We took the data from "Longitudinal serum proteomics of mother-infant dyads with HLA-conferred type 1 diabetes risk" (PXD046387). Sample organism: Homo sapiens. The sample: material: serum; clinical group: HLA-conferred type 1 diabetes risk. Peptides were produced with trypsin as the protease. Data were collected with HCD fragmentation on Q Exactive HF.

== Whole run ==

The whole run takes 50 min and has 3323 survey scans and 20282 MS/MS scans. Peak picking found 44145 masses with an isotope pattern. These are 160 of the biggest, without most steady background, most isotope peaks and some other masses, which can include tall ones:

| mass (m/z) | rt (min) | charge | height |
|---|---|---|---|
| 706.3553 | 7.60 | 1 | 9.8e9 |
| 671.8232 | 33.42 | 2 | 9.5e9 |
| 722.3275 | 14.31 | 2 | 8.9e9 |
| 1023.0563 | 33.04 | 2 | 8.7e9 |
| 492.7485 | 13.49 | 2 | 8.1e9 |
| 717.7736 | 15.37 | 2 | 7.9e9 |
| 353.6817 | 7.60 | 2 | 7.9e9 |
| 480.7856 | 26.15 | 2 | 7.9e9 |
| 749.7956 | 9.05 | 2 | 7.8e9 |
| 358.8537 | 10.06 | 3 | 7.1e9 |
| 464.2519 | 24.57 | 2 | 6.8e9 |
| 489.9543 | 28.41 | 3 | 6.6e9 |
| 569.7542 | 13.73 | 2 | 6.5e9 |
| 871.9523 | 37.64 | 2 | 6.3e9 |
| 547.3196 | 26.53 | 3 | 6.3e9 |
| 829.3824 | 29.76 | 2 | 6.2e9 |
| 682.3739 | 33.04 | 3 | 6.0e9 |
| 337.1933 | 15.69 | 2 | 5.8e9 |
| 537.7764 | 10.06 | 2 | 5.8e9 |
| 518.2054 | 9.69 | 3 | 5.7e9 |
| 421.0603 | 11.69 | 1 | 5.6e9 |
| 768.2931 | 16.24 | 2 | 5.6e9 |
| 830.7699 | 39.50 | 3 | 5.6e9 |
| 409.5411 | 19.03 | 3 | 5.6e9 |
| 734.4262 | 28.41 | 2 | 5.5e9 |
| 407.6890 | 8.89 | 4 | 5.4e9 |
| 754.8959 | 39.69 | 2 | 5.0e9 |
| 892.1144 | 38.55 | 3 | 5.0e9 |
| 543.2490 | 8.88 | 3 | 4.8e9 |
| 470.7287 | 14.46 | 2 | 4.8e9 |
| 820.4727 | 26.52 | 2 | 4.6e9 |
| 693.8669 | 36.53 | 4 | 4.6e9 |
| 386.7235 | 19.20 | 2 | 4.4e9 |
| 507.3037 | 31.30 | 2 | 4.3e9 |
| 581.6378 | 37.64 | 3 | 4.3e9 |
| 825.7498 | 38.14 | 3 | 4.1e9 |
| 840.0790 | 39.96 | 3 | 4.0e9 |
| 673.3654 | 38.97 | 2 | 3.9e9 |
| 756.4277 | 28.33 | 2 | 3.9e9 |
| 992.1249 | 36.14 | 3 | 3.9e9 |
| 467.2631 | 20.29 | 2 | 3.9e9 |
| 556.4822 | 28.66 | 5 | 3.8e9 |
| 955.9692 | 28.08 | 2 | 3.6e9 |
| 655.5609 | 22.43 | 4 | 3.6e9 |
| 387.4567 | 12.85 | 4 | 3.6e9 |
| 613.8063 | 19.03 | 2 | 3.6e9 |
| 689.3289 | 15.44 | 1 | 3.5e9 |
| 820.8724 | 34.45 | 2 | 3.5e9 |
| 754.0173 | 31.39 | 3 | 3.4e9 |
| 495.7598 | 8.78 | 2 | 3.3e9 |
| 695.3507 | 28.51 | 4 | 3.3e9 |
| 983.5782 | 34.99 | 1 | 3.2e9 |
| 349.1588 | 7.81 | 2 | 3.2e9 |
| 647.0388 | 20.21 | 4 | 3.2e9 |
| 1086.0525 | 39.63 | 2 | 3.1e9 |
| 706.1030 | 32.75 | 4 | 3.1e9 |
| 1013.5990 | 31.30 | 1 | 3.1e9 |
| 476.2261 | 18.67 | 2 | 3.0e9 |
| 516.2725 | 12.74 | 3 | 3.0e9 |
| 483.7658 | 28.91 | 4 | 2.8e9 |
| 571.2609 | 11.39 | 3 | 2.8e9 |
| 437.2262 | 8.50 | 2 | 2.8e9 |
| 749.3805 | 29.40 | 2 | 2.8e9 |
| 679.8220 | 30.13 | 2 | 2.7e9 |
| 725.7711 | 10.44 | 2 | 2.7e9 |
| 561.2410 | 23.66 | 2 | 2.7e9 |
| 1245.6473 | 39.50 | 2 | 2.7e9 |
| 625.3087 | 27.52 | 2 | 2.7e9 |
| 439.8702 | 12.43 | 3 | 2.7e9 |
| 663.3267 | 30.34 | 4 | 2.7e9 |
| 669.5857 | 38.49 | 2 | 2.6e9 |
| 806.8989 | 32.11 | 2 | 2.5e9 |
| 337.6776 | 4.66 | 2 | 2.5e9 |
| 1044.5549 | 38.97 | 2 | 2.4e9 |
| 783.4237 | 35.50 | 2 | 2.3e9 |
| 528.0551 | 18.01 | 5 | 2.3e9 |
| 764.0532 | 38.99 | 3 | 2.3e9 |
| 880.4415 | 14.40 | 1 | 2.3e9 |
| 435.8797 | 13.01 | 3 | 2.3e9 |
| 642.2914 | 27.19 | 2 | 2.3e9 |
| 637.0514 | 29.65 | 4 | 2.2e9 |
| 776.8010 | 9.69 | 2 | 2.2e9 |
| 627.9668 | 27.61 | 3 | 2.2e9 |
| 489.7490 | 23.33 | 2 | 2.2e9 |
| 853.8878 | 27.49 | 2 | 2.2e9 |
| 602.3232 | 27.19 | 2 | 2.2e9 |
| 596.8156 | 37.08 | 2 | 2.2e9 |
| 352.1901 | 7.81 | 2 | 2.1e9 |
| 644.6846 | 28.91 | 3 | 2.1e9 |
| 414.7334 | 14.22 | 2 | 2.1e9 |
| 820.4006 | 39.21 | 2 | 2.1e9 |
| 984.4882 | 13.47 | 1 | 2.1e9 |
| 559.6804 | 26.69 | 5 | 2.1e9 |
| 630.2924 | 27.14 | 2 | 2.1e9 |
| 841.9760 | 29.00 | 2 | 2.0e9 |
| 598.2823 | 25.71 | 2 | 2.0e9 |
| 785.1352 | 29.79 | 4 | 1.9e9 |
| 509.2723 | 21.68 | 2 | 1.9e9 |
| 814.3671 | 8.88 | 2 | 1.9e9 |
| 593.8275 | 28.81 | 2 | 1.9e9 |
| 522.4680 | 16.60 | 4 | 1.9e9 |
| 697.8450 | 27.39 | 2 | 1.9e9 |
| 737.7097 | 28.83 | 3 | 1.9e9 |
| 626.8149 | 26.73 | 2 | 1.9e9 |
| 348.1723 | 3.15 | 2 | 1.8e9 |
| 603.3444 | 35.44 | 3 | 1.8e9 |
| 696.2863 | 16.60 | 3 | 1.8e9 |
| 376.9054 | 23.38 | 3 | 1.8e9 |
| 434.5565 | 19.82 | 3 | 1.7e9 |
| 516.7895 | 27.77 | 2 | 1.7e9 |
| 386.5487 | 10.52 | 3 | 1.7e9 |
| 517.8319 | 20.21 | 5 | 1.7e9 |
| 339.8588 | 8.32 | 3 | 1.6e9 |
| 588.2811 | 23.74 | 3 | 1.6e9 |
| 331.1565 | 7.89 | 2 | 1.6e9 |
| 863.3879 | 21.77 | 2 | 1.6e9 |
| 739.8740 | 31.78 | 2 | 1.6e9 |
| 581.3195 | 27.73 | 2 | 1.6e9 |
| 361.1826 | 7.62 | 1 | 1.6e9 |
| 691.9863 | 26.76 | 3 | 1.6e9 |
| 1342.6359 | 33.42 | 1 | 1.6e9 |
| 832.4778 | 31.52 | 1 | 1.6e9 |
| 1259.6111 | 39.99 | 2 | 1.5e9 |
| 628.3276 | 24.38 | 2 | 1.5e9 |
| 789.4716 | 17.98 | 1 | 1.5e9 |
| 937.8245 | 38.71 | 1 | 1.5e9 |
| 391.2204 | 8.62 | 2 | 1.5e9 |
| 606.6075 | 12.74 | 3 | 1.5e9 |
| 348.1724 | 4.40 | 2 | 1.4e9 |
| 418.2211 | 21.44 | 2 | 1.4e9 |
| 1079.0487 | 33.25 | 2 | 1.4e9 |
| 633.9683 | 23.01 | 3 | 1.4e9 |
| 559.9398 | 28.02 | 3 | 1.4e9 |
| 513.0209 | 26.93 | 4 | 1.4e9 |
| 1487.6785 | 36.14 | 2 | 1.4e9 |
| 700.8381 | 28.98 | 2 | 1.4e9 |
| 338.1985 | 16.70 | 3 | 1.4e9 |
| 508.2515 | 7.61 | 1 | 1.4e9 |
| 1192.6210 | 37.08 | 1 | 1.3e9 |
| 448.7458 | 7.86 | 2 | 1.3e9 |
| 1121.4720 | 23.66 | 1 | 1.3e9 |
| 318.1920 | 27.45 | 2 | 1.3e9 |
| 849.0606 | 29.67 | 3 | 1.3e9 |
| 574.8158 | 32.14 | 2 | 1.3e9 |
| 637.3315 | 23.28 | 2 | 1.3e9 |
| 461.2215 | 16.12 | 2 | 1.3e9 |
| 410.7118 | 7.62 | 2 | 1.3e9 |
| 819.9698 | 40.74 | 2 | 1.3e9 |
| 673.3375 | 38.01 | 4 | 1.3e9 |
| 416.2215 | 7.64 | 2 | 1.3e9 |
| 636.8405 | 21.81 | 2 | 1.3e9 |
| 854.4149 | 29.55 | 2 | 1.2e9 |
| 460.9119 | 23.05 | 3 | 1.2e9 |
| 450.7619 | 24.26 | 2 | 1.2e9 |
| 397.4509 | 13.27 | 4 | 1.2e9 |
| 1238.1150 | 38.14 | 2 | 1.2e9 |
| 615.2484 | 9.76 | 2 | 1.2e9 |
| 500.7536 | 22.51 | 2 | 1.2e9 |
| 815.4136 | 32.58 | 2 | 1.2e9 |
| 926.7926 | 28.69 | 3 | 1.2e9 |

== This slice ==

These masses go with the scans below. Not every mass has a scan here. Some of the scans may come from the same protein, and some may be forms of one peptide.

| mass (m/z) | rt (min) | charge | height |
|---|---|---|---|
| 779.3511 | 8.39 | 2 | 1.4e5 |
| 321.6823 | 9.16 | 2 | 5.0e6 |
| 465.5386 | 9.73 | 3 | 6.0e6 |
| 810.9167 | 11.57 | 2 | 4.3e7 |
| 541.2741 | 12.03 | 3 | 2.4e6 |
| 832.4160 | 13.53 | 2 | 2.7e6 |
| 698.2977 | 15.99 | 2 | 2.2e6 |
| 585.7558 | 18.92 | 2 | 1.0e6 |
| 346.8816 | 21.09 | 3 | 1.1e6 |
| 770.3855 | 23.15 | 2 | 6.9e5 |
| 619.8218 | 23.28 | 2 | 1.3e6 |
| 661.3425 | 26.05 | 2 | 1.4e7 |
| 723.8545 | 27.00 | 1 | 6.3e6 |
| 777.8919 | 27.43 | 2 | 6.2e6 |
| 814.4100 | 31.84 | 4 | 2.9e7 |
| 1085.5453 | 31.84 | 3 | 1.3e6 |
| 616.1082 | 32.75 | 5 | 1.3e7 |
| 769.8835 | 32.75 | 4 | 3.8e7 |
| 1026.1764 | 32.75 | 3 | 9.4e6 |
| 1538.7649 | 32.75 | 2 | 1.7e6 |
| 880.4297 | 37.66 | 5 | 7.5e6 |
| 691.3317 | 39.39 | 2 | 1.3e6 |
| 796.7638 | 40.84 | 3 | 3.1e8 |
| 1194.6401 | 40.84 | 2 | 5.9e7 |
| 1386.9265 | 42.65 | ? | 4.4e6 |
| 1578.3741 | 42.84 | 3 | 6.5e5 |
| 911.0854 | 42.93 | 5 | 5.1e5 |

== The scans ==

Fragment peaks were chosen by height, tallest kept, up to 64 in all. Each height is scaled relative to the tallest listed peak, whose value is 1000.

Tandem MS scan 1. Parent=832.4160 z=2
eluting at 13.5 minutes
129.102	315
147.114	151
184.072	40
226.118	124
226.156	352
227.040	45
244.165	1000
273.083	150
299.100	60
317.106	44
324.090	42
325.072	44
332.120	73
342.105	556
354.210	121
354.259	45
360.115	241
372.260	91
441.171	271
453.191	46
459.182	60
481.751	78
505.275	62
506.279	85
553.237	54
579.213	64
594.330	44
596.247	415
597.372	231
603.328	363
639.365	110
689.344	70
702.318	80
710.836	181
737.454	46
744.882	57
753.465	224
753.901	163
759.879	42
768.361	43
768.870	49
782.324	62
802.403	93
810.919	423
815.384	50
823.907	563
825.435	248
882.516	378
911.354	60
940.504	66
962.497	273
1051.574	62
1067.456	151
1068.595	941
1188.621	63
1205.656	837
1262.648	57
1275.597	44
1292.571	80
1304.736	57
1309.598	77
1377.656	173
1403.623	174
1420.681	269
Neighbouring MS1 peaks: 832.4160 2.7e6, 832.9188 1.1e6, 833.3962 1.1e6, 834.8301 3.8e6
Sequence: (+43.01)-DNSVHWERPQKPK
Posterior probability: 90%
Fragment matches: 147.114 is y1; 244.165 is y2; 372.260 is y3; 597.372 is y5; 753.465 is y6; 882.516 is y7; 1068.595 is y8; 1205.656 is y9; 603.328 is y9 2+; 1304.736 is y10; 273.083 is b2; 360.115 is b3; 459.182 is b4; 596.247 is b5; 782.324 is b6; 911.354 is b7; 1067.456 is b8; 1292.571 is b10; 1420.681 is b11; 710.836 is b11 2+; 129.102 is y1-H2O; 226.156 is y2-H2O; 1051.574 is y8-NH3; 1188.621 is y9-NH3; 594.330 is y9-H2O 2+; 744.882 is y12-NH3 2+; 342.105 is b3-H2O; 441.171 is b4-H2O; 579.213 is b5-NH3; 1403.623 is b11-NH3; 702.318 is b11-NH3 2+; 332.120 is a3; 823.907 is precursor-NH3 2+; 226.118 is internal PQ; 453.191 is internal HWE

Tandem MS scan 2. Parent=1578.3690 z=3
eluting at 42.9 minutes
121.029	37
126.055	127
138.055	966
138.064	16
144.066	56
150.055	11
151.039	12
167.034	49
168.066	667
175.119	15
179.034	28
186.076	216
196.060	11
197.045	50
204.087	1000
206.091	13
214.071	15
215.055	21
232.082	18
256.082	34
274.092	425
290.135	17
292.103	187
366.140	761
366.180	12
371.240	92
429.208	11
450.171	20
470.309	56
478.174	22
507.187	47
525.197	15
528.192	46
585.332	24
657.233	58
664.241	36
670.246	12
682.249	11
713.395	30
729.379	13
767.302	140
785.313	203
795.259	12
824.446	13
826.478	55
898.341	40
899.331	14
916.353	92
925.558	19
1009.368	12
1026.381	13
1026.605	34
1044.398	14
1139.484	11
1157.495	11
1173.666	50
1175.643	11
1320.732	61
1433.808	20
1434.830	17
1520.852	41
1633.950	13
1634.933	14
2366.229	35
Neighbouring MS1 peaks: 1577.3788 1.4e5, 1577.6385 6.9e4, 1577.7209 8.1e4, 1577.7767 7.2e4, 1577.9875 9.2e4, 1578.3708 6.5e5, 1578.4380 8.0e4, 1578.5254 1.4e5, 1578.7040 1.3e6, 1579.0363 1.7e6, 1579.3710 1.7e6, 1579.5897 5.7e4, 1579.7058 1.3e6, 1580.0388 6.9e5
Sequence: none found

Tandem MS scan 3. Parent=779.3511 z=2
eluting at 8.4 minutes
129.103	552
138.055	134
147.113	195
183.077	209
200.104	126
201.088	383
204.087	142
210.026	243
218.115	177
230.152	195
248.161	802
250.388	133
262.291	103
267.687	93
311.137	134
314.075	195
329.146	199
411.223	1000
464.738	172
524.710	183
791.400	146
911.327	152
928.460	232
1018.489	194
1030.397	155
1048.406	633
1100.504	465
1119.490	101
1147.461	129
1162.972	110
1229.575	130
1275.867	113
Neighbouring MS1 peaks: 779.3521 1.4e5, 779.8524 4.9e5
Sequence: (+27.99)-TAQEGDHGSHVYTK
Posterior probability: 85%
Runners-up: T(+27.99)AQEGDHGSHVYTK (5%)
The doubt is over which residue is modified.
Fragment matches, taking the likeliest candidate: 147.113 is y1; 248.161 is y2; 411.223 is y3; 791.400 is y7; 928.460 is y8; 464.738 is y8 2+; 1100.504 is y10; 1229.575 is y11; 201.088 is b2; 329.146 is b3; 1048.406 is b10; 524.710 is b10 2+; 1147.461 is b11; 129.103 is y1-H2O; 230.152 is y2-H2O; 183.077 is b2-H2O; 311.137 is b3-H2O; 1030.397 is b10-H2O; 200.104 is internal AQ

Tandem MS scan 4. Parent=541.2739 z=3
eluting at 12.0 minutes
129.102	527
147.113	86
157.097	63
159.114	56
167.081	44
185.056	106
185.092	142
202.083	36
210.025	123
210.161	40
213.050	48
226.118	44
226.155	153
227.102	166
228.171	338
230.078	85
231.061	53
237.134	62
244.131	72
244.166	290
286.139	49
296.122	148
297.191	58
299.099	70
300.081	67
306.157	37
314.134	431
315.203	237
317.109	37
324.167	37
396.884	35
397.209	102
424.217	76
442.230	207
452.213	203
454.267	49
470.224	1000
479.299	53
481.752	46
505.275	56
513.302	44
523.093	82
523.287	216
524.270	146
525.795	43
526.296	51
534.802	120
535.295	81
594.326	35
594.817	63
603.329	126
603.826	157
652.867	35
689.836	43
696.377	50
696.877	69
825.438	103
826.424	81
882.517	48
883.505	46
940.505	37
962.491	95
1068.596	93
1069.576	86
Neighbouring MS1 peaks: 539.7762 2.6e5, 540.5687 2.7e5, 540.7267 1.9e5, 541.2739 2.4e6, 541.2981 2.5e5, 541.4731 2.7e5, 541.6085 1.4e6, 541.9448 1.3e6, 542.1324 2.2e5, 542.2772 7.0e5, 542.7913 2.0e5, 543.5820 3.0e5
Sequence: DNSVHWERPQ(+0.98)KPK
Posterior probability: 35%
Runners-up: DN(+0.98)SVHWERPQKPK (30%); another sequence or form (35%)
The doubt is over which residue is modified.
Fragment matches, taking the likeliest candidate: 147.113 is y1; 244.166 is y2; 883.505 is y7; 1069.576 is y8; 535.295 is y8 2+; 603.826 is y9 2+; 696.877 is y11 2+; 230.078 is b2; 317.109 is b3; 689.836 is b11 2+; 129.102 is y1-H2O; 226.155 is y2-H2O; 526.296 is y8-H2O 2+; 594.817 is y9-H2O 2+; 213.050 is b2-NH3; 299.099 is b3-H2O; 300.081 is b3-NH3; 202.083 is a2

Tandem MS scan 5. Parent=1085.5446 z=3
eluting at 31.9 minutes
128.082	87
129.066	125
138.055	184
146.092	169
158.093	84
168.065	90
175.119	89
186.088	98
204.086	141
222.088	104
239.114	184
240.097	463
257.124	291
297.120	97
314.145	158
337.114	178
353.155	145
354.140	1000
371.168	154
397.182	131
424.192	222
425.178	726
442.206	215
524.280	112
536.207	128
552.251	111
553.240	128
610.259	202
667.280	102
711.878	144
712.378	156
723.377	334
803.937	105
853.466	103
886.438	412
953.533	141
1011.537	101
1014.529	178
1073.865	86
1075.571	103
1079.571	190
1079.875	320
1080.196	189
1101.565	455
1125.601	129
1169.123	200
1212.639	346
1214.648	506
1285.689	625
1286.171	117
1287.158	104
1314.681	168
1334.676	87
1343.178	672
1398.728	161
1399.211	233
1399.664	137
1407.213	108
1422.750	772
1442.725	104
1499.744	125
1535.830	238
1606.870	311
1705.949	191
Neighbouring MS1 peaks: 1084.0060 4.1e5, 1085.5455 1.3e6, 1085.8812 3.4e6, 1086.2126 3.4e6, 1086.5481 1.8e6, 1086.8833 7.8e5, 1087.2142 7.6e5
Sequence: QQNAQGGFSSTQDTVVALHALSKYGAATFTR
Posterior probability: 99%
Fragment matches: 175.119 is y1; 524.280 is y4; 723.377 is y7; 886.438 is y8; 1014.529 is y9; 1101.565 is y10; 1214.648 is y11; 1285.689 is y12; 1422.750 is y13; 711.878 is y13 2+; 1535.830 is y14; 1606.870 is y15; 803.937 is y15 2+; 1705.949 is y16; 853.466 is y16 2+; 953.533 is y18 2+; 1125.601 is y21 2+; 1169.123 is y22 2+; 1212.639 is y23 2+; 1286.171 is y24 2+; 1314.681 is y25 2+; 1343.178 is y26 2+; 1407.213 is y27 2+; 1442.725 is y28 2+; 1499.744 is y29 2+; 257.124 is b2; 371.168 is b3; 442.206 is b4; 158.093 is y1-NH3; 1334.676 is y26-NH3 2+; 1398.728 is y27-NH3 2+; 239.114 is b2-H2O; 240.097 is b2-NH3; 353.155 is b3-H2O; 354.140 is b3-NH3; 424.192 is b4-H2O; 425.178 is b4-NH3; 552.251 is b5-H2O; 553.240 is b5-NH3; 610.259 is b6-NH3; 667.280 is b7-NH3; 1079.875 is precursor-NH3 3+; 129.066 is internal GA; 186.088 is internal NA; 314.145 is internal QNA; 712.378 is y13 2+ isotope

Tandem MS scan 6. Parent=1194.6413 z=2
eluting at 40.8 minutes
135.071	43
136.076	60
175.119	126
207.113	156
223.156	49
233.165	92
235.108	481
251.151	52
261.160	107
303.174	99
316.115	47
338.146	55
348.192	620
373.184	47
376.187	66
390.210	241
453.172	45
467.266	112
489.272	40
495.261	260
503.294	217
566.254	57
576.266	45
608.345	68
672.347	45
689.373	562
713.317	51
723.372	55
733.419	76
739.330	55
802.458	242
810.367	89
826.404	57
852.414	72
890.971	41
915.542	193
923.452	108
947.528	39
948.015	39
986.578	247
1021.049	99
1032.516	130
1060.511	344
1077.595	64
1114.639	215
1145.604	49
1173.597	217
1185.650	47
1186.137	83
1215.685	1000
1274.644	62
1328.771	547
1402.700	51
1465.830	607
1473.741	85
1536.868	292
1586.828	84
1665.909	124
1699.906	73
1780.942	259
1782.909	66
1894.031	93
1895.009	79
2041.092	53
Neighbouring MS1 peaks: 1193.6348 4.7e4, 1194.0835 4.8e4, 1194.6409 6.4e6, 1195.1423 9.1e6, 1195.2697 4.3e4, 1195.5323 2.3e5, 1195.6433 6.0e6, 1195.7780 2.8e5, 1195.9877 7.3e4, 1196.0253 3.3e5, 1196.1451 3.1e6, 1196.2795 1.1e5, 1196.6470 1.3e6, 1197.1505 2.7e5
Sequence: AYIFIDEAHITQALIWLSQR
Posterior probability: 99%
Fragment matches: 175.119 is y1; 390.210 is y3; 503.294 is y4; 689.373 is y5; 802.458 is y6; 915.542 is y7; 986.578 is y8; 1114.639 is y9; 1215.685 is y10; 1328.771 is y11; 1465.830 is y12; 733.419 is y12 2+; 1536.868 is y13; 1665.909 is y14; 1780.942 is y15; 890.971 is y15 2+; 1894.031 is y16; 2041.092 is y17; 1021.049 is y17 2+; 1077.595 is y18 2+; 235.108 is b2; 348.192 is b3; 495.261 is b4; 608.345 is b5; 723.372 is b6; 852.414 is b7; 923.452 is b8; 1060.511 is b9; 1173.597 is b10; 1274.644 is b11; 1402.700 is b12; 1473.741 is b13; 1586.828 is b14; 1699.906 is b15; 373.184 is y3-NH3; 672.347 is y5-NH3; 207.113 is a2; 467.266 is a4; 1032.516 is a9; 1145.604 is a10; 1186.137 is precursor-NH3 2+; 223.156 is internal HI-CO; 233.165 is internal IF-CO; 251.151 is internal HI; 261.160 is internal IF; 316.115 is internal DEA; 338.146 is internal EAH; 376.187 is internal FID; 453.172 is internal DEAH; 489.272 is internal IFID; 136.076 is immonium Y

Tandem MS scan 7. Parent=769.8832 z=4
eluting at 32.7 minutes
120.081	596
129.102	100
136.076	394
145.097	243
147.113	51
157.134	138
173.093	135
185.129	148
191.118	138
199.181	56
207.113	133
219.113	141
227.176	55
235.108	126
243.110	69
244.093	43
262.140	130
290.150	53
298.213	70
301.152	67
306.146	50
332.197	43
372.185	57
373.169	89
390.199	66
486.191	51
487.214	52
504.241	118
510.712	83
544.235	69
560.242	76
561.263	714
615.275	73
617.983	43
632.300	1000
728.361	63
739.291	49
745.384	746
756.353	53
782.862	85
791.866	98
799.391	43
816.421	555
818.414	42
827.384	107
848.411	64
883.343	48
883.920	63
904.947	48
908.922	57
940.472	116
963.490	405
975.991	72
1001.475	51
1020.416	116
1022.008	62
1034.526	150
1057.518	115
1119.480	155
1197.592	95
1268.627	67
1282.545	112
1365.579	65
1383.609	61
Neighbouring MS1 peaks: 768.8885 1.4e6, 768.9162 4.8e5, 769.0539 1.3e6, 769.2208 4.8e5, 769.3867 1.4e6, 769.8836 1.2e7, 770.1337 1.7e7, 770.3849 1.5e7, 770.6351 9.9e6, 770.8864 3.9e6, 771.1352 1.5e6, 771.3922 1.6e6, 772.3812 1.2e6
Sequence: TAQEGDHGSHVYTKALLAYAFALAGNQDK
Posterior probability: 99%
Fragment matches: 147.113 is y1; 262.140 is y2; 390.199 is y3; 504.241 is y4; 561.263 is y5; 632.300 is y6; 745.384 is y7; 816.421 is y8; 963.490 is y9; 1034.526 is y10; 1197.592 is y11; 1268.627 is y12; 173.093 is b2; 301.152 is b3; 487.214 is b5; 1020.416 is b10; 510.712 is b10 2+; 1119.480 is b11; 560.242 is b11 2+; 1282.545 is b12; 756.353 is b14 2+; 791.866 is b15 2+; 848.411 is b16 2+; 904.947 is b17 2+; 940.472 is b18 2+; 1022.008 is b19 2+; 1057.518 is b20 2+; 129.102 is y1-H2O; 372.185 is y3-H2O; 373.169 is y3-NH3; 544.235 is y5-NH3; 615.275 is y6-NH3; 728.361 is y7-NH3; 799.391 is y8-NH3; 1365.579 is b13-H2O; 782.862 is b15-H2O 2+; 145.097 is a2; 157.134 is internal AL-CO; 185.129 is internal AL; 191.118 is internal AF-CO; 199.181 is internal LL-CO; 207.113 is internal AY-CO; 219.113 is internal AF; 227.176 is internal LL; 235.108 is internal AY; 243.110 is internal NQ; 244.093 is internal QD; 290.150 is internal AFA; 298.213 is internal ALL; 306.146 is internal AYA; 332.197 is internal FAL; 120.081 is immonium F; 136.076 is immonium Y

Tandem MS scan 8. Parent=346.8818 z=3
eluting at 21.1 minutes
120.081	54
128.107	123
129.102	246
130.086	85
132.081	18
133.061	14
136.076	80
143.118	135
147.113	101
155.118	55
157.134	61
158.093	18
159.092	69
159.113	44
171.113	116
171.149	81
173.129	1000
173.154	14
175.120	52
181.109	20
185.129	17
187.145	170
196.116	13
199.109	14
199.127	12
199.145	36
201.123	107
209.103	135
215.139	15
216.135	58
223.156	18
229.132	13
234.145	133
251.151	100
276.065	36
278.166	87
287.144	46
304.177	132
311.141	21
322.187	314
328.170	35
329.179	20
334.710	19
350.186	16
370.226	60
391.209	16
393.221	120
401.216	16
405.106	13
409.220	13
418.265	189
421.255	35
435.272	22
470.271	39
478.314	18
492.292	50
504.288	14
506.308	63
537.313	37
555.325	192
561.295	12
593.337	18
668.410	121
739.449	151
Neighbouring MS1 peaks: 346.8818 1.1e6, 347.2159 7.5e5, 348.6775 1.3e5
Sequence: TVVALHALSK
Posterior probability: 99%
Fragment matches: 147.113 is y1; 234.145 is y2; 418.265 is y4; 555.325 is y5; 278.166 is y5 2+; 668.410 is y6; 334.710 is y6 2+; 739.449 is y7; 370.226 is y7 2+; 201.123 is b2; 129.102 is y1-H2O; 130.086 is y1-NH3; 216.135 is y2-H2O; 537.313 is y5-H2O; 173.129 is a2; 143.118 is internal VA-CO; 157.134 is internal AL-CO; 171.113 is internal VA; 171.149 is internal VV-CO; 181.109 is internal HA-CO; 185.129 is internal AL; 199.145 is internal VV; 209.103 is internal HA; 223.156 is internal LH-CO; 251.151 is internal LH; 322.187 is internal ALH; 409.220 is internal HALS; 421.255 is internal VALH; 435.272 is internal LHAL

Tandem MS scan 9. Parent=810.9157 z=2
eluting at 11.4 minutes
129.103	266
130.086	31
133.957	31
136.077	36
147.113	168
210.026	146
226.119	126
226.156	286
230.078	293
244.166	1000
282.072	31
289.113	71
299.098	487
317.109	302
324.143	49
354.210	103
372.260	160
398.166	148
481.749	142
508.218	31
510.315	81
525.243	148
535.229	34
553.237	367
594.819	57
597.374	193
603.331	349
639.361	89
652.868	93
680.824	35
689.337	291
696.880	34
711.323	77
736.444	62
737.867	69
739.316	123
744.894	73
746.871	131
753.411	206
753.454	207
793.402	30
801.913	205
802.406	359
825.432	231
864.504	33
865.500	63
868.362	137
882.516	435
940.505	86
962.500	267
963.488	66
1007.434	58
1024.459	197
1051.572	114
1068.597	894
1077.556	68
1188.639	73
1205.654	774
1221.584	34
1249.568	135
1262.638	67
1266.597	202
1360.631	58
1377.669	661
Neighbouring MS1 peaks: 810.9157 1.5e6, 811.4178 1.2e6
Compared with scan 1, the neutral mass is about 43.00 Da lighter. Shared peaks include scan 1's y1, y2, y3, y5, y7, y8, y9 and y9 2+. Shifted by that mass: scan 1's b2 to 230.078, b3 to 317.109, b5 to 553.237, b6 to 739.316, b7 to 868.362.
Sequence: DNSVHWERPQKPK
Posterior probability: 99%
Fragment matches: 147.113 is y1; 244.166 is y2; 372.260 is y3; 597.374 is y5; 882.516 is y7; 1068.597 is y8; 1205.654 is y9; 603.331 is y9 2+; 652.868 is y10 2+; 753.411 is y12 2+; 230.078 is b2; 317.109 is b3; 553.237 is b5; 739.316 is b6; 868.362 is b7; 1024.459 is b8; 1249.568 is b10; 1377.669 is b11; 689.337 is b11 2+; 737.867 is b12 2+; 129.103 is y1-H2O; 130.086 is y1-NH3; 226.156 is y2-H2O; 736.444 is y6-NH3; 864.504 is y7-H2O; 1051.572 is y8-NH3; 1188.639 is y9-NH3; 594.819 is y9-NH3 2+; 744.894 is y12-NH3 2+; 299.098 is b3-H2O; 398.166 is b4-H2O; 535.229 is b5-H2O; 1007.434 is b8-NH3; 1360.631 is b11-NH3; 680.824 is b11-NH3 2+; 289.113 is a3; 525.243 is a5; 711.323 is a6; 1221.584 is a10; 801.913 is precursor-H2O 2+; 802.406 is precursor-NH3 2+; 226.119 is internal PQ; 324.143 is internal HW; 510.315 is internal RPQK

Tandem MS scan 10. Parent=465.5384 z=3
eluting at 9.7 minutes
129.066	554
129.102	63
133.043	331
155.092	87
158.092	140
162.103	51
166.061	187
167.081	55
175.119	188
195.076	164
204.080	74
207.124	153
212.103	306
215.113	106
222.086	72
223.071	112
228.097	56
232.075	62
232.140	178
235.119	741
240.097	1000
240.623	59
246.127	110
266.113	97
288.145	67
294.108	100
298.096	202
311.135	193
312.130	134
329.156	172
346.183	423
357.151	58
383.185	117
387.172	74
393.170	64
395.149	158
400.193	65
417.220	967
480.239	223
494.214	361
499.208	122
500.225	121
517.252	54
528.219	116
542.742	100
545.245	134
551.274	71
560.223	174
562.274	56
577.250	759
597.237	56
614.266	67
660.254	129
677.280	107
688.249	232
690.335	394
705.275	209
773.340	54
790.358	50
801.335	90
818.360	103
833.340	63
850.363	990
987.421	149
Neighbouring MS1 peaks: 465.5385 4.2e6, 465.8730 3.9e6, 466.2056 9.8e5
Sequence: (-18.01)-EQAPHC(+57.02)IC(+57.02)ANGR
Posterior probability: 75%
Runners-up: another sequence or form (25%)
Fragment matches: 175.119 is y1; 232.140 is y2; 346.183 is y3; 417.220 is y4; 577.250 is y5; 690.335 is y6; 850.363 is y7; 987.421 is y8; 494.214 is y8 2+; 542.742 is y9 2+; 240.097 is b2; 311.135 is b3; 545.245 is b5; 705.275 is b6; 818.360 is b7; 158.092 is y1-NH3; 215.113 is y2-NH3; 329.156 is y3-NH3; 400.193 is y4-NH3; 560.223 is y5-NH3; 833.340 is y7-NH3; 222.086 is b2-H2O; 223.071 is b2-NH3; 294.108 is b3-NH3; 528.219 is b5-NH3; 688.249 is b6-NH3; 801.335 is b7-NH3; 212.103 is a2; 517.252 is a5; 677.280 is a6; 204.080 is internal C(+57.02)A-CO; 207.124 is internal PH-CO; 232.075 is internal C(+57.02)A; 235.119 is internal PH; 298.096 is internal HC(+57.02); 395.149 is internal PHC(+57.02); 133.043 is immonium C(cam)

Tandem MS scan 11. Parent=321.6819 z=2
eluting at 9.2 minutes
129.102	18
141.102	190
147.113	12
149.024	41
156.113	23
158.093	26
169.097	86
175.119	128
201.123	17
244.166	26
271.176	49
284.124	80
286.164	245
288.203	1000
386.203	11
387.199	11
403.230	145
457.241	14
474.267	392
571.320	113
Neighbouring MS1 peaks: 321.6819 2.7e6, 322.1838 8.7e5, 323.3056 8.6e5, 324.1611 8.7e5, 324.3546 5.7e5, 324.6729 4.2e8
Sequence: APQAAGK
Posterior probability: 55%
Runners-up: APAQAGK (5%); another sequence or form (40%)
The peaks leave doubt about the order of one residue pair.
Fragment matches, taking the likeliest candidate: 147.113 is y1; 474.267 is y5; 571.320 is y6; 286.164 is y6 2+; 169.097 is b2; 129.102 is y1-H2O; 457.241 is y5-NH3; 141.102 is a2

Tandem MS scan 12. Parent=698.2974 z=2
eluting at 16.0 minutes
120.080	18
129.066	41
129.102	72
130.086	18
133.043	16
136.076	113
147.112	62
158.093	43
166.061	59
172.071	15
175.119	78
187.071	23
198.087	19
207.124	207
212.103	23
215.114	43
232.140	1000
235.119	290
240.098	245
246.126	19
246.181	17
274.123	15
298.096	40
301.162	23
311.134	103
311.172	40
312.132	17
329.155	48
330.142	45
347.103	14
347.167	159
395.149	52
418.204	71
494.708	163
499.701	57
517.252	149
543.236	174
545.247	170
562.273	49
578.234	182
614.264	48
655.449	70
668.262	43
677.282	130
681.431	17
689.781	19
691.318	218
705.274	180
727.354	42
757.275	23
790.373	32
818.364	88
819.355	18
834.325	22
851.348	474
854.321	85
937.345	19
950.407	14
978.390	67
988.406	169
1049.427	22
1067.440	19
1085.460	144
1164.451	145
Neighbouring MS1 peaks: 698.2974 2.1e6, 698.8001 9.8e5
Sequence: EQAPHC(+57.02)IC(+57.02)AN(-17.03)GR
Posterior probability: 25%
Runners-up: another sequence or form (75%)
Fragment matches: 175.119 is y1; 232.140 is y2; 329.155 is y3; 1067.440 is b9; 1164.451 is b10; 158.093 is y1-NH3; 215.114 is y2-NH3; 312.132 is y3-NH3; 240.098 is b2-H2O; 311.134 is b3-H2O; 545.247 is b5-H2O; 705.274 is b6-H2O; 818.364 is b7-H2O; 978.390 is b8-H2O; 1049.427 is b9-H2O; 689.781 is precursor-NH3 2+; 395.149 is internal PHC(+57.02); 668.262 is internal PHC(+57.02)IC(+57.02); 133.043 is immonium C(cam)

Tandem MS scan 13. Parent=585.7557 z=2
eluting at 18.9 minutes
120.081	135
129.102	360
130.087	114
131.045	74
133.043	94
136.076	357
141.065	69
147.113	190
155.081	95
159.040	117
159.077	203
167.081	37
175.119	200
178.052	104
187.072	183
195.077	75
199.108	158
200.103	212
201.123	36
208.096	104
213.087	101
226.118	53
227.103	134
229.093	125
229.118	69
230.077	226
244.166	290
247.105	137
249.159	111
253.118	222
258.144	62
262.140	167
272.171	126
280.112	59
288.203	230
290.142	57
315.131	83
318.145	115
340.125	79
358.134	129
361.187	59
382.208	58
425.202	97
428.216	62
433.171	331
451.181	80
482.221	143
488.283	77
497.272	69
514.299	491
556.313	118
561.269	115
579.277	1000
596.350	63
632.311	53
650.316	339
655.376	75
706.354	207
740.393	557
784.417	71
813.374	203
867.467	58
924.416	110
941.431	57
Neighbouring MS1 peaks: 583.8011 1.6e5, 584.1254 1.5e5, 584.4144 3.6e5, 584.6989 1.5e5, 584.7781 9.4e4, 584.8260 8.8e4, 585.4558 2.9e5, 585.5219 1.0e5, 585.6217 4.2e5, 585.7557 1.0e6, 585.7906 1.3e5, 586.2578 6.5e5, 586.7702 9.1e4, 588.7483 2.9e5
Sequence: (+43.01)-DAQYAPGYDK
Posterior probability: 90%
Fragment matches: 147.113 is y1; 262.140 is y2; 425.202 is y3; 482.221 is y4; 579.277 is y5; 290.142 is y5 2+; 650.316 is y6; 813.374 is y7; 941.431 is y8; 159.040 is b1; 230.077 is b2; 358.134 is b3; 129.102 is y1-H2O; 130.087 is y1-NH3; 561.269 is y5-H2O; 632.311 is y6-H2O; 924.416 is y8-NH3; 340.125 is b3-H2O; 131.045 is a1; 226.118 is internal APG; 318.145 is internal PGY; 433.171 is internal PGYD; 136.076 is immonium Y

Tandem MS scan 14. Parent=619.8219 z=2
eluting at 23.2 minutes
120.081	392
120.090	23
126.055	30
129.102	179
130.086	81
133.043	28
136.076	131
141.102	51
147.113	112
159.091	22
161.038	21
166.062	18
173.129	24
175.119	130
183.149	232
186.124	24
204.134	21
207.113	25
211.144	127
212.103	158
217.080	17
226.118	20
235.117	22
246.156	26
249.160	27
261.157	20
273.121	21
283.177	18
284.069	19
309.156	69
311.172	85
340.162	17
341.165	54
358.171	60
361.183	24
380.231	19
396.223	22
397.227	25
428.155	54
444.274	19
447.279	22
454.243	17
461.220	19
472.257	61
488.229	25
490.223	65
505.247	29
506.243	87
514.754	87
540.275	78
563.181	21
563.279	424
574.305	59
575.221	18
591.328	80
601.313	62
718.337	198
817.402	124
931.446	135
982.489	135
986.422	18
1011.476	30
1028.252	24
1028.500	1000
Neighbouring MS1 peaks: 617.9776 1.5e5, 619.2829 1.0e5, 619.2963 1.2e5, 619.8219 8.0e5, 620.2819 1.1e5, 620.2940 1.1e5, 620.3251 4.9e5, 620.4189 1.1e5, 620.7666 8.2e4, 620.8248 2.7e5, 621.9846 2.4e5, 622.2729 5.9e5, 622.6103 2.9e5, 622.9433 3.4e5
Sequence: LPPNVVEES(+27.99)AR
Posterior probability: 90%
Fragment matches: 175.119 is y1; 246.156 is y2; 361.183 is y3; 490.223 is y4; 718.337 is y6; 817.402 is y7; 931.446 is y8; 1028.500 is y9; 514.754 is y9 2+; 563.279 is y10 2+; 211.144 is b2; 1011.476 is y9-NH3; 506.243 is y9-NH3 2+; 183.149 is a2; 212.103 is internal PN; 309.156 is internal PPN; 311.172 is internal PNV

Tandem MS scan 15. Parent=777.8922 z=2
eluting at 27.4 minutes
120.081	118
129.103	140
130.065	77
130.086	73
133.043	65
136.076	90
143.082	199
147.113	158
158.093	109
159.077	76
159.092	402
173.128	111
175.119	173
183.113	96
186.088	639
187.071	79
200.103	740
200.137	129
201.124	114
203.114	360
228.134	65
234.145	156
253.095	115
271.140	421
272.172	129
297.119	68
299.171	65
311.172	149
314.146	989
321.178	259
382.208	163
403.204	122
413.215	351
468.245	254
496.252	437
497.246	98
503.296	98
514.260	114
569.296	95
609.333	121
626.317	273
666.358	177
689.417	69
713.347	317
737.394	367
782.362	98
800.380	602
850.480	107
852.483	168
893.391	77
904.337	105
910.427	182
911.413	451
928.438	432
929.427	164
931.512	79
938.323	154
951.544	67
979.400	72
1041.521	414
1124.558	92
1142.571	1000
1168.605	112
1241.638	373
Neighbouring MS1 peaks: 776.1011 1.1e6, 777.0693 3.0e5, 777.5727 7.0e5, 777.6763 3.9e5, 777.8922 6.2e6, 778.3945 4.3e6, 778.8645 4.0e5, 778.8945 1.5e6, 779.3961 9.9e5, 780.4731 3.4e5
Sequence: (+43.01)-AAQVTIQSSGTFSSK
Posterior probability: 85%
Runners-up: another sequence or form (15%)
Fragment matches: 147.113 is y1; 234.145 is y2; 321.178 is y3; 468.245 is y4; 569.296 is y5; 626.317 is y6; 713.347 is y7; 800.380 is y8; 928.438 is y9; 1041.521 is y10; 1142.571 is y11; 1241.638 is y12; 186.088 is b2; 314.146 is b3; 413.215 is b4; 514.260 is b5; 129.103 is y1-H2O; 130.086 is y1-NH3; 782.362 is y8-H2O; 910.427 is y9-H2O; 911.413 is y9-NH3; 1124.558 is y11-H2O; 297.119 is b3-NH3; 496.252 is b5-H2O; 609.333 is b6-H2O; 737.394 is b7-H2O; 158.093 is a2; 159.077 is internal GT; 173.128 is internal VT-CO; 183.113 is internal VT-H2O; 200.103 is internal AQ; 201.124 is internal VT; 228.134 is internal QV; 299.171 is internal AQV; 120.081 is immonium F

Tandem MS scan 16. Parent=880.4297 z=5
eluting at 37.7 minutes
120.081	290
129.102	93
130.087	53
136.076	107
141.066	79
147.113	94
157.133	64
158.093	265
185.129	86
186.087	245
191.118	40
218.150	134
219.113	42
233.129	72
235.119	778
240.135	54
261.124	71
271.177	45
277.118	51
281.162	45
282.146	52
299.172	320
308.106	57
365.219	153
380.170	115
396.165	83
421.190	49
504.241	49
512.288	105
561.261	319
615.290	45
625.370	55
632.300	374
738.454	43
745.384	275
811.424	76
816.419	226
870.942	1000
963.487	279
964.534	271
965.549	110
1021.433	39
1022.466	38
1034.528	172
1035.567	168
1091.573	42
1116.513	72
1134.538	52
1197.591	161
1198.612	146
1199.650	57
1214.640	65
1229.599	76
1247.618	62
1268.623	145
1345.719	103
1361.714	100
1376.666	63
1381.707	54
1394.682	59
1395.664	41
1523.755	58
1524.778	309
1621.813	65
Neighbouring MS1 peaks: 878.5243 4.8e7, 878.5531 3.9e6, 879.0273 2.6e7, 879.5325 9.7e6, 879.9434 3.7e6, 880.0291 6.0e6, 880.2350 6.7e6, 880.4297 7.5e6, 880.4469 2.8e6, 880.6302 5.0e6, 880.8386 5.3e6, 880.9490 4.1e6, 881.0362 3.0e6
Sequence: NALFC(+57.02)LESAWKTAQ(+0.98)EGDHGSHVYTKALLAYAFALAGNQDK isolated at M+1
Posterior probability: 60%
Runners-up: NALFC(+57.02)LESAWKTAQEGDHGSHVYTKALLAYAFALAGNQDK isolated at M+2 (25%)
Deamidation and a 13C precursor both add about 1 Da.
Fragment matches, taking the likeliest candidate: 147.113 is y1; 504.241 is y4; 561.261 is y5; 632.300 is y6; 745.384 is y7; 816.419 is y8; 963.487 is y9; 1034.528 is y10; 1197.591 is y11; 1268.623 is y12; 1381.707 is y13; 186.087 is b2; 299.172 is b3; 129.102 is y1-H2O; 130.087 is y1-NH3; 281.162 is b3-H2O; 282.146 is b3-NH3; 158.093 is a2; 271.177 is a3; 157.133 is internal AL-CO; 185.129 is internal AL; 191.118 is internal AF-CO; 219.113 is internal AF; 308.106 is internal FC(+57.02); 421.190 is internal LFC(+57.02); 120.081 is immonium F; 136.076 is immonium Y

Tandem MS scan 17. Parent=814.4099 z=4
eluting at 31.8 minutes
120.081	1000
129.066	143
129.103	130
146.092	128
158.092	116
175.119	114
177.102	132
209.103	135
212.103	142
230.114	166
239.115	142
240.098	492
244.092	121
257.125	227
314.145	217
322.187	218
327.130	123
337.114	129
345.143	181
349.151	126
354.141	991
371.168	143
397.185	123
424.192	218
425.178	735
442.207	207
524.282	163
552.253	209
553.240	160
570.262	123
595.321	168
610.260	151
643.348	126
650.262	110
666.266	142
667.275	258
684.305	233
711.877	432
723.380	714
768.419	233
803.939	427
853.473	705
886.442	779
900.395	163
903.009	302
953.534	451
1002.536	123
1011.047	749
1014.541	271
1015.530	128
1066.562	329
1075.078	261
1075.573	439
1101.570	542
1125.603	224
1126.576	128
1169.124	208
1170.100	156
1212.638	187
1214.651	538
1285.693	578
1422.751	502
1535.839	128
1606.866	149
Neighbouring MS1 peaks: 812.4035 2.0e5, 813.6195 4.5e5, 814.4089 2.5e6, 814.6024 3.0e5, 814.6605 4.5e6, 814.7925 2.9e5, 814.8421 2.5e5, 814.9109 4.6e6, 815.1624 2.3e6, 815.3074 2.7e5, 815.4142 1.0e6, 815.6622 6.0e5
The same neutral mass as scan 5, in a different charge state and at about the same time. Shared peaks include scan 5's y14, y15, y15 2+, y16 2+, y18 2+, y21 2+, y22 2+ and y23 2+.
Sequence: QQNAQGGFSSTQDTVVALHALSKYGAATFTR
Posterior probability: 99%
Fragment matches: 175.119 is y1; 524.282 is y4; 595.321 is y5; 723.380 is y7; 886.442 is y8; 1014.541 is y9; 1101.570 is y10; 1214.651 is y11; 1285.693 is y12; 643.348 is y12 2+; 1422.751 is y13; 711.877 is y13 2+; 1535.839 is y14; 768.419 is y14 2+; 1606.866 is y15; 803.939 is y15 2+; 853.473 is y16 2+; 903.009 is y17 2+; 953.534 is y18 2+; 1011.047 is y19 2+; 1075.078 is y20 2+; 1125.603 is y21 2+; 1169.124 is y22 2+; 1212.638 is y23 2+; 257.125 is b2; 371.168 is b3; 442.207 is b4; 570.262 is b5; 684.305 is b7; 158.092 is y1-NH3; 1002.536 is y19-NH3 2+; 1066.562 is y20-NH3 2+; 239.115 is b2-H2O; 240.098 is b2-NH3; 354.141 is b3-NH3; 424.192 is b4-H2O; 425.178 is b4-NH3; 552.253 is b5-H2O; 553.240 is b5-NH3; 610.260 is b6-NH3; 667.275 is b7-NH3; 900.395 is b9-H2O; 129.066 is internal GA; 209.103 is internal HA; 212.103 is internal TQ-H2O; 230.114 is internal TQ; 244.092 is internal QD; 314.145 is internal QNA; 322.187 is internal ALH; 327.130 is internal TQD-H2O; 345.143 is internal TQD; 349.151 is internal GGFS; 120.081 is immonium F; 1075.573 is y20 2+ isotope

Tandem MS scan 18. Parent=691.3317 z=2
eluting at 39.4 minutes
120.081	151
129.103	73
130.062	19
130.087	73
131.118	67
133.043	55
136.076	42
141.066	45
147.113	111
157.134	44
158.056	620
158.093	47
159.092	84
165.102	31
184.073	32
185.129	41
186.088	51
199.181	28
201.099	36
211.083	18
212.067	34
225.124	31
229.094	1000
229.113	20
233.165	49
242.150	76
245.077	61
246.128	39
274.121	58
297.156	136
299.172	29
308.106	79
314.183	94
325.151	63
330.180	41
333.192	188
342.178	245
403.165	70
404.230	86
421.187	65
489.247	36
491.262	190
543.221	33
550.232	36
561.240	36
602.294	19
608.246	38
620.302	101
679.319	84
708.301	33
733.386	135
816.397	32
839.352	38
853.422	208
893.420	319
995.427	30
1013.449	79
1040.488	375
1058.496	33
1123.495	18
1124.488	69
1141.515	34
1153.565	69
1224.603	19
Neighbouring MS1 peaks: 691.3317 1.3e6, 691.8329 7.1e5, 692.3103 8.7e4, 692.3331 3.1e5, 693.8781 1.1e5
Sequence: (+43.01)-NALFC(+57.02)LESAWK
Posterior probability: 85%
Runners-up: another sequence or form (15%)
Fragment matches: 147.113 is y1; 333.192 is y2; 404.230 is y3; 491.262 is y4; 620.302 is y5; 733.386 is y6; 893.420 is y7; 1040.488 is y8; 1153.565 is y9; 1224.603 is y10; 158.056 is b1; 229.094 is b2; 342.178 is b3; 489.247 is b4; 129.103 is y1-H2O; 130.087 is y1-NH3; 602.294 is y5-H2O; 211.083 is b2-H2O; 212.067 is b2-NH3; 325.151 is b3-NH3; 130.062 is a1; 201.099 is a2; 314.183 is a3; 157.134 is internal AL-CO; 185.129 is internal AL; 246.128 is internal C(+57.02)L-CO; 274.121 is internal C(+57.02)L; 308.106 is internal FC(+57.02); 403.165 is internal C(+57.02)LE; 421.187 is internal LFC(+57.02); 550.232 is internal FC(+57.02)LE; 120.081 is immonium F; 133.043 is immonium C(cam); 159.092 is immonium W

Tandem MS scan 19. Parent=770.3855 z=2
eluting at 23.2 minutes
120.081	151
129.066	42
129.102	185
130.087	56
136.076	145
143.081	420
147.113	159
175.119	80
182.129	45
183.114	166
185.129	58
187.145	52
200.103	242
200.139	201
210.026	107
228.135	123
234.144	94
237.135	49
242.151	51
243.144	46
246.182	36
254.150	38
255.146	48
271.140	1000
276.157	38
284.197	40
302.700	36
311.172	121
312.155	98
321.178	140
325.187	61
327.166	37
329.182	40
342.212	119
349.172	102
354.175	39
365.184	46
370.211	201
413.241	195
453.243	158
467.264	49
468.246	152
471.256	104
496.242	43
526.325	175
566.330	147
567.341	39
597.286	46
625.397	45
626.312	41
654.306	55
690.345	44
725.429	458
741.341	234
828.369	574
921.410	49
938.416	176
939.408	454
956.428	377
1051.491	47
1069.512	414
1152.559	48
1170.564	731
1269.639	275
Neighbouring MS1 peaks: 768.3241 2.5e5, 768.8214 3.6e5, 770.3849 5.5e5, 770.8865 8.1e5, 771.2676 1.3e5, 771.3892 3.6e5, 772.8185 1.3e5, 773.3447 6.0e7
Against scan 15, the neutral mass is about 15.01 Da lighter. Recurring here: scan 15's y1, y2, y3 and y4.
Sequence: AAQVTIQSSGT(+27.99)FSSK
Posterior probability: 50%
Runners-up: AAQVTIQSSGTFS(+27.99)SK (30%); AAQVTIQSS(+27.99)GTFSSK (5%)
The doubt is over which residue is modified.
Fragment matches, taking the likeliest candidate: 147.113 is y1; 234.144 is y2; 321.178 is y3; 468.246 is y4; 597.286 is y5; 654.306 is y6; 741.341 is y7; 828.369 is y8; 956.428 is y9; 1069.512 is y10; 1170.564 is y11; 1269.639 is y12; 143.081 is b2; 271.140 is b3; 370.211 is b4; 471.256 is b5; 129.102 is y1-H2O; 130.087 is y1-NH3; 938.416 is y9-H2O; 939.408 is y9-NH3; 1051.491 is y10-H2O; 1152.559 is y11-H2O; 626.312 is y12-H2O 2+; 690.345 is y13-H2O 2+; 453.243 is b5-H2O; 566.330 is b6-H2O; 243.144 is a3; 342.212 is a4; 200.103 is internal AQ; 200.139 is internal QV-CO; 228.135 is internal QV; 242.151 is internal IQ; 311.172 is internal QVT-H2O; 329.182 is internal QVT; 120.081 is immonium F

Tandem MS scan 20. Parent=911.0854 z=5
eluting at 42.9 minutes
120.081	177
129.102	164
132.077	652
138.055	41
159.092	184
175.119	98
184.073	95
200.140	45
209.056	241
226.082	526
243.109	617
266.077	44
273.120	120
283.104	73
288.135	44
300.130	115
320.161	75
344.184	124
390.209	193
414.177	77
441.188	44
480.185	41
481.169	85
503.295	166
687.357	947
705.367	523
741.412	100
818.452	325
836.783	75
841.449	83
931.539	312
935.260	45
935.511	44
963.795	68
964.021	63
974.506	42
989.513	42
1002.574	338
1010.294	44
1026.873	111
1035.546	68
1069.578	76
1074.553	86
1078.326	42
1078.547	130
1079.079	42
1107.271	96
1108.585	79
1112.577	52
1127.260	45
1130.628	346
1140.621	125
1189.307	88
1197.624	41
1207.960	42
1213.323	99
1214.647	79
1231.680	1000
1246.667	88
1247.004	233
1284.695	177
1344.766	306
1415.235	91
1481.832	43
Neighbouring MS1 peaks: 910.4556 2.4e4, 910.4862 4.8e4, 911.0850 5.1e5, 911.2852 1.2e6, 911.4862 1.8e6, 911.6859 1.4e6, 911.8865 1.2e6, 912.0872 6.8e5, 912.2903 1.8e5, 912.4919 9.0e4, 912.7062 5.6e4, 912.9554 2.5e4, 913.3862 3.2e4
Against scan 6, this peptide measures about 2163.12 Da heavier. The peaks in common include scan 6's y1, y3 and y4.
Sequence: NQGNTWLTAFVLKTFAQARAYIFIDEAHITQALIW(+15.99)LSQR
Posterior probability: 90%
Fragment matches: 175.119 is y1; 390.209 is y3; 503.295 is y4; 705.367 is y5; 818.452 is y6; 931.539 is y7; 1002.574 is y8; 1130.628 is y9; 1231.680 is y10; 1344.766 is y11; 1481.832 is y12; 741.412 is y12 2+; 841.449 is y14 2+; 1026.873 is y26 3+; 1069.578 is y27 3+; 1107.271 is y28 3+; 1189.307 is y30 3+; 1246.667 is y32 3+; 243.109 is b2; 300.130 is b3; 414.177 is b4; 687.357 is y5-H2O; 344.184 is y5-H2O 2+; 1214.647 is y10-NH3; 226.082 is b2-NH3; 283.104 is b3-NH3; 273.120 is internal GNT; 288.135 is internal TW; 320.161 is internal TAF; 120.081 is immonium F; 159.092 is immonium W; 1247.004 is y32 3+ isotope

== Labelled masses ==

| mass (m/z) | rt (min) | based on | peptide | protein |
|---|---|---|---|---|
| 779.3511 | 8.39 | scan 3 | (+27.99)-TAQEGDHGSHVYTK (site uncertain) | A2M |
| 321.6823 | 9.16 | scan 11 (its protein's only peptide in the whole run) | APQAAGK (uncertain) | OLA1, if the peptide is right (rests on one peptide) |
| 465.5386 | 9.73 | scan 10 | (-18.01)-EQAPHC(+57.02)IC(+57.02)ANGR (uncertain) | A2M, if the peptide is right |
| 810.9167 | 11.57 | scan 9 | DNSVHWERPQKPK | A2M |
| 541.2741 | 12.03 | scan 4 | DNSVHWERPQ(+0.98)KPK (only a guess) | A2M, if the peptide is right |
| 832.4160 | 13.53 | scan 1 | (+43.01)-DNSVHWERPQKPK | A2M |
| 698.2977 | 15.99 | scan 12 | EQAPHC(+57.02)IC(+57.02)AN(-17.03)GR (only a guess) | A2M, if the peptide is right |
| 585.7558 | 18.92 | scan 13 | (+43.01)-DAQYAPGYDK | CFB |
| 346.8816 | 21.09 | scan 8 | TVVALHALSK | A2M |
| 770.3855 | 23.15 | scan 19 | AAQVTIQSSGT(+27.99)FSSK (site uncertain) | A2M |
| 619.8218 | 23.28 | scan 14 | LPPNVVEES(+27.99)AR | A2M |
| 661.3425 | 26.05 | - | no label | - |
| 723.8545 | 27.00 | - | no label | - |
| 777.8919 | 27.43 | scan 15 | (+43.01)-AAQVTIQSSGTFSSK | A2M |
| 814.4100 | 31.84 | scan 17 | QQNAQGGFSSTQDTVVALHALSKYGAATFTR | A2M |
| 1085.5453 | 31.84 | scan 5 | QQNAQGGFSSTQDTVVALHALSKYGAATFTR | A2M |
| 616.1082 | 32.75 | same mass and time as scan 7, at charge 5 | TAQEGDHGSHVYTKALLAYAFALAGNQDK | A2M |
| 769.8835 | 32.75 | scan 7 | TAQEGDHGSHVYTKALLAYAFALAGNQDK | A2M |
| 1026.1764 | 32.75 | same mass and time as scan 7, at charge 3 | TAQEGDHGSHVYTKALLAYAFALAGNQDK | A2M |
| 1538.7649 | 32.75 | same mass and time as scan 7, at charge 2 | TAQEGDHGSHVYTKALLAYAFALAGNQDK | A2M |
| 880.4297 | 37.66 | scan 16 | NALFC(+57.02)LESAWKTAQ(+0.98)EGDHGSHVYTKALLAYAFALAGNQDK isolated at M+1 (uncertain) | A2M |
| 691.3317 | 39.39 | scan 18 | (+43.01)-NALFC(+57.02)LESAWK | A2M |
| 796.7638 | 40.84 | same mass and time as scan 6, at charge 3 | AYIFIDEAHITQALIWLSQR | A2M |
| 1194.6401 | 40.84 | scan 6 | AYIFIDEAHITQALIWLSQR | A2M |
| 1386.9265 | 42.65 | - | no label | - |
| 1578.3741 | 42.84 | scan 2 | no label | - |
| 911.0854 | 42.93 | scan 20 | NQGNTWLTAFVLKTFAQARAYIFIDEAHITQALIW(+15.99)LSQR | A2M |

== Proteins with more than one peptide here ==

- Scans 1, 3, 5, 6, 7, 8, 9, 14, 15, 16, 17, 18, 19 and 20: 11 peptides of Alpha-2-macroglobulin (A2M, P01023). These scans cover residues 935-945, 1035-1073, 1123-1162, 1178-1190, 1241-1271 and 1275-1289 of its 1474 residues. Scans 4, 10 and 12 may belong here too.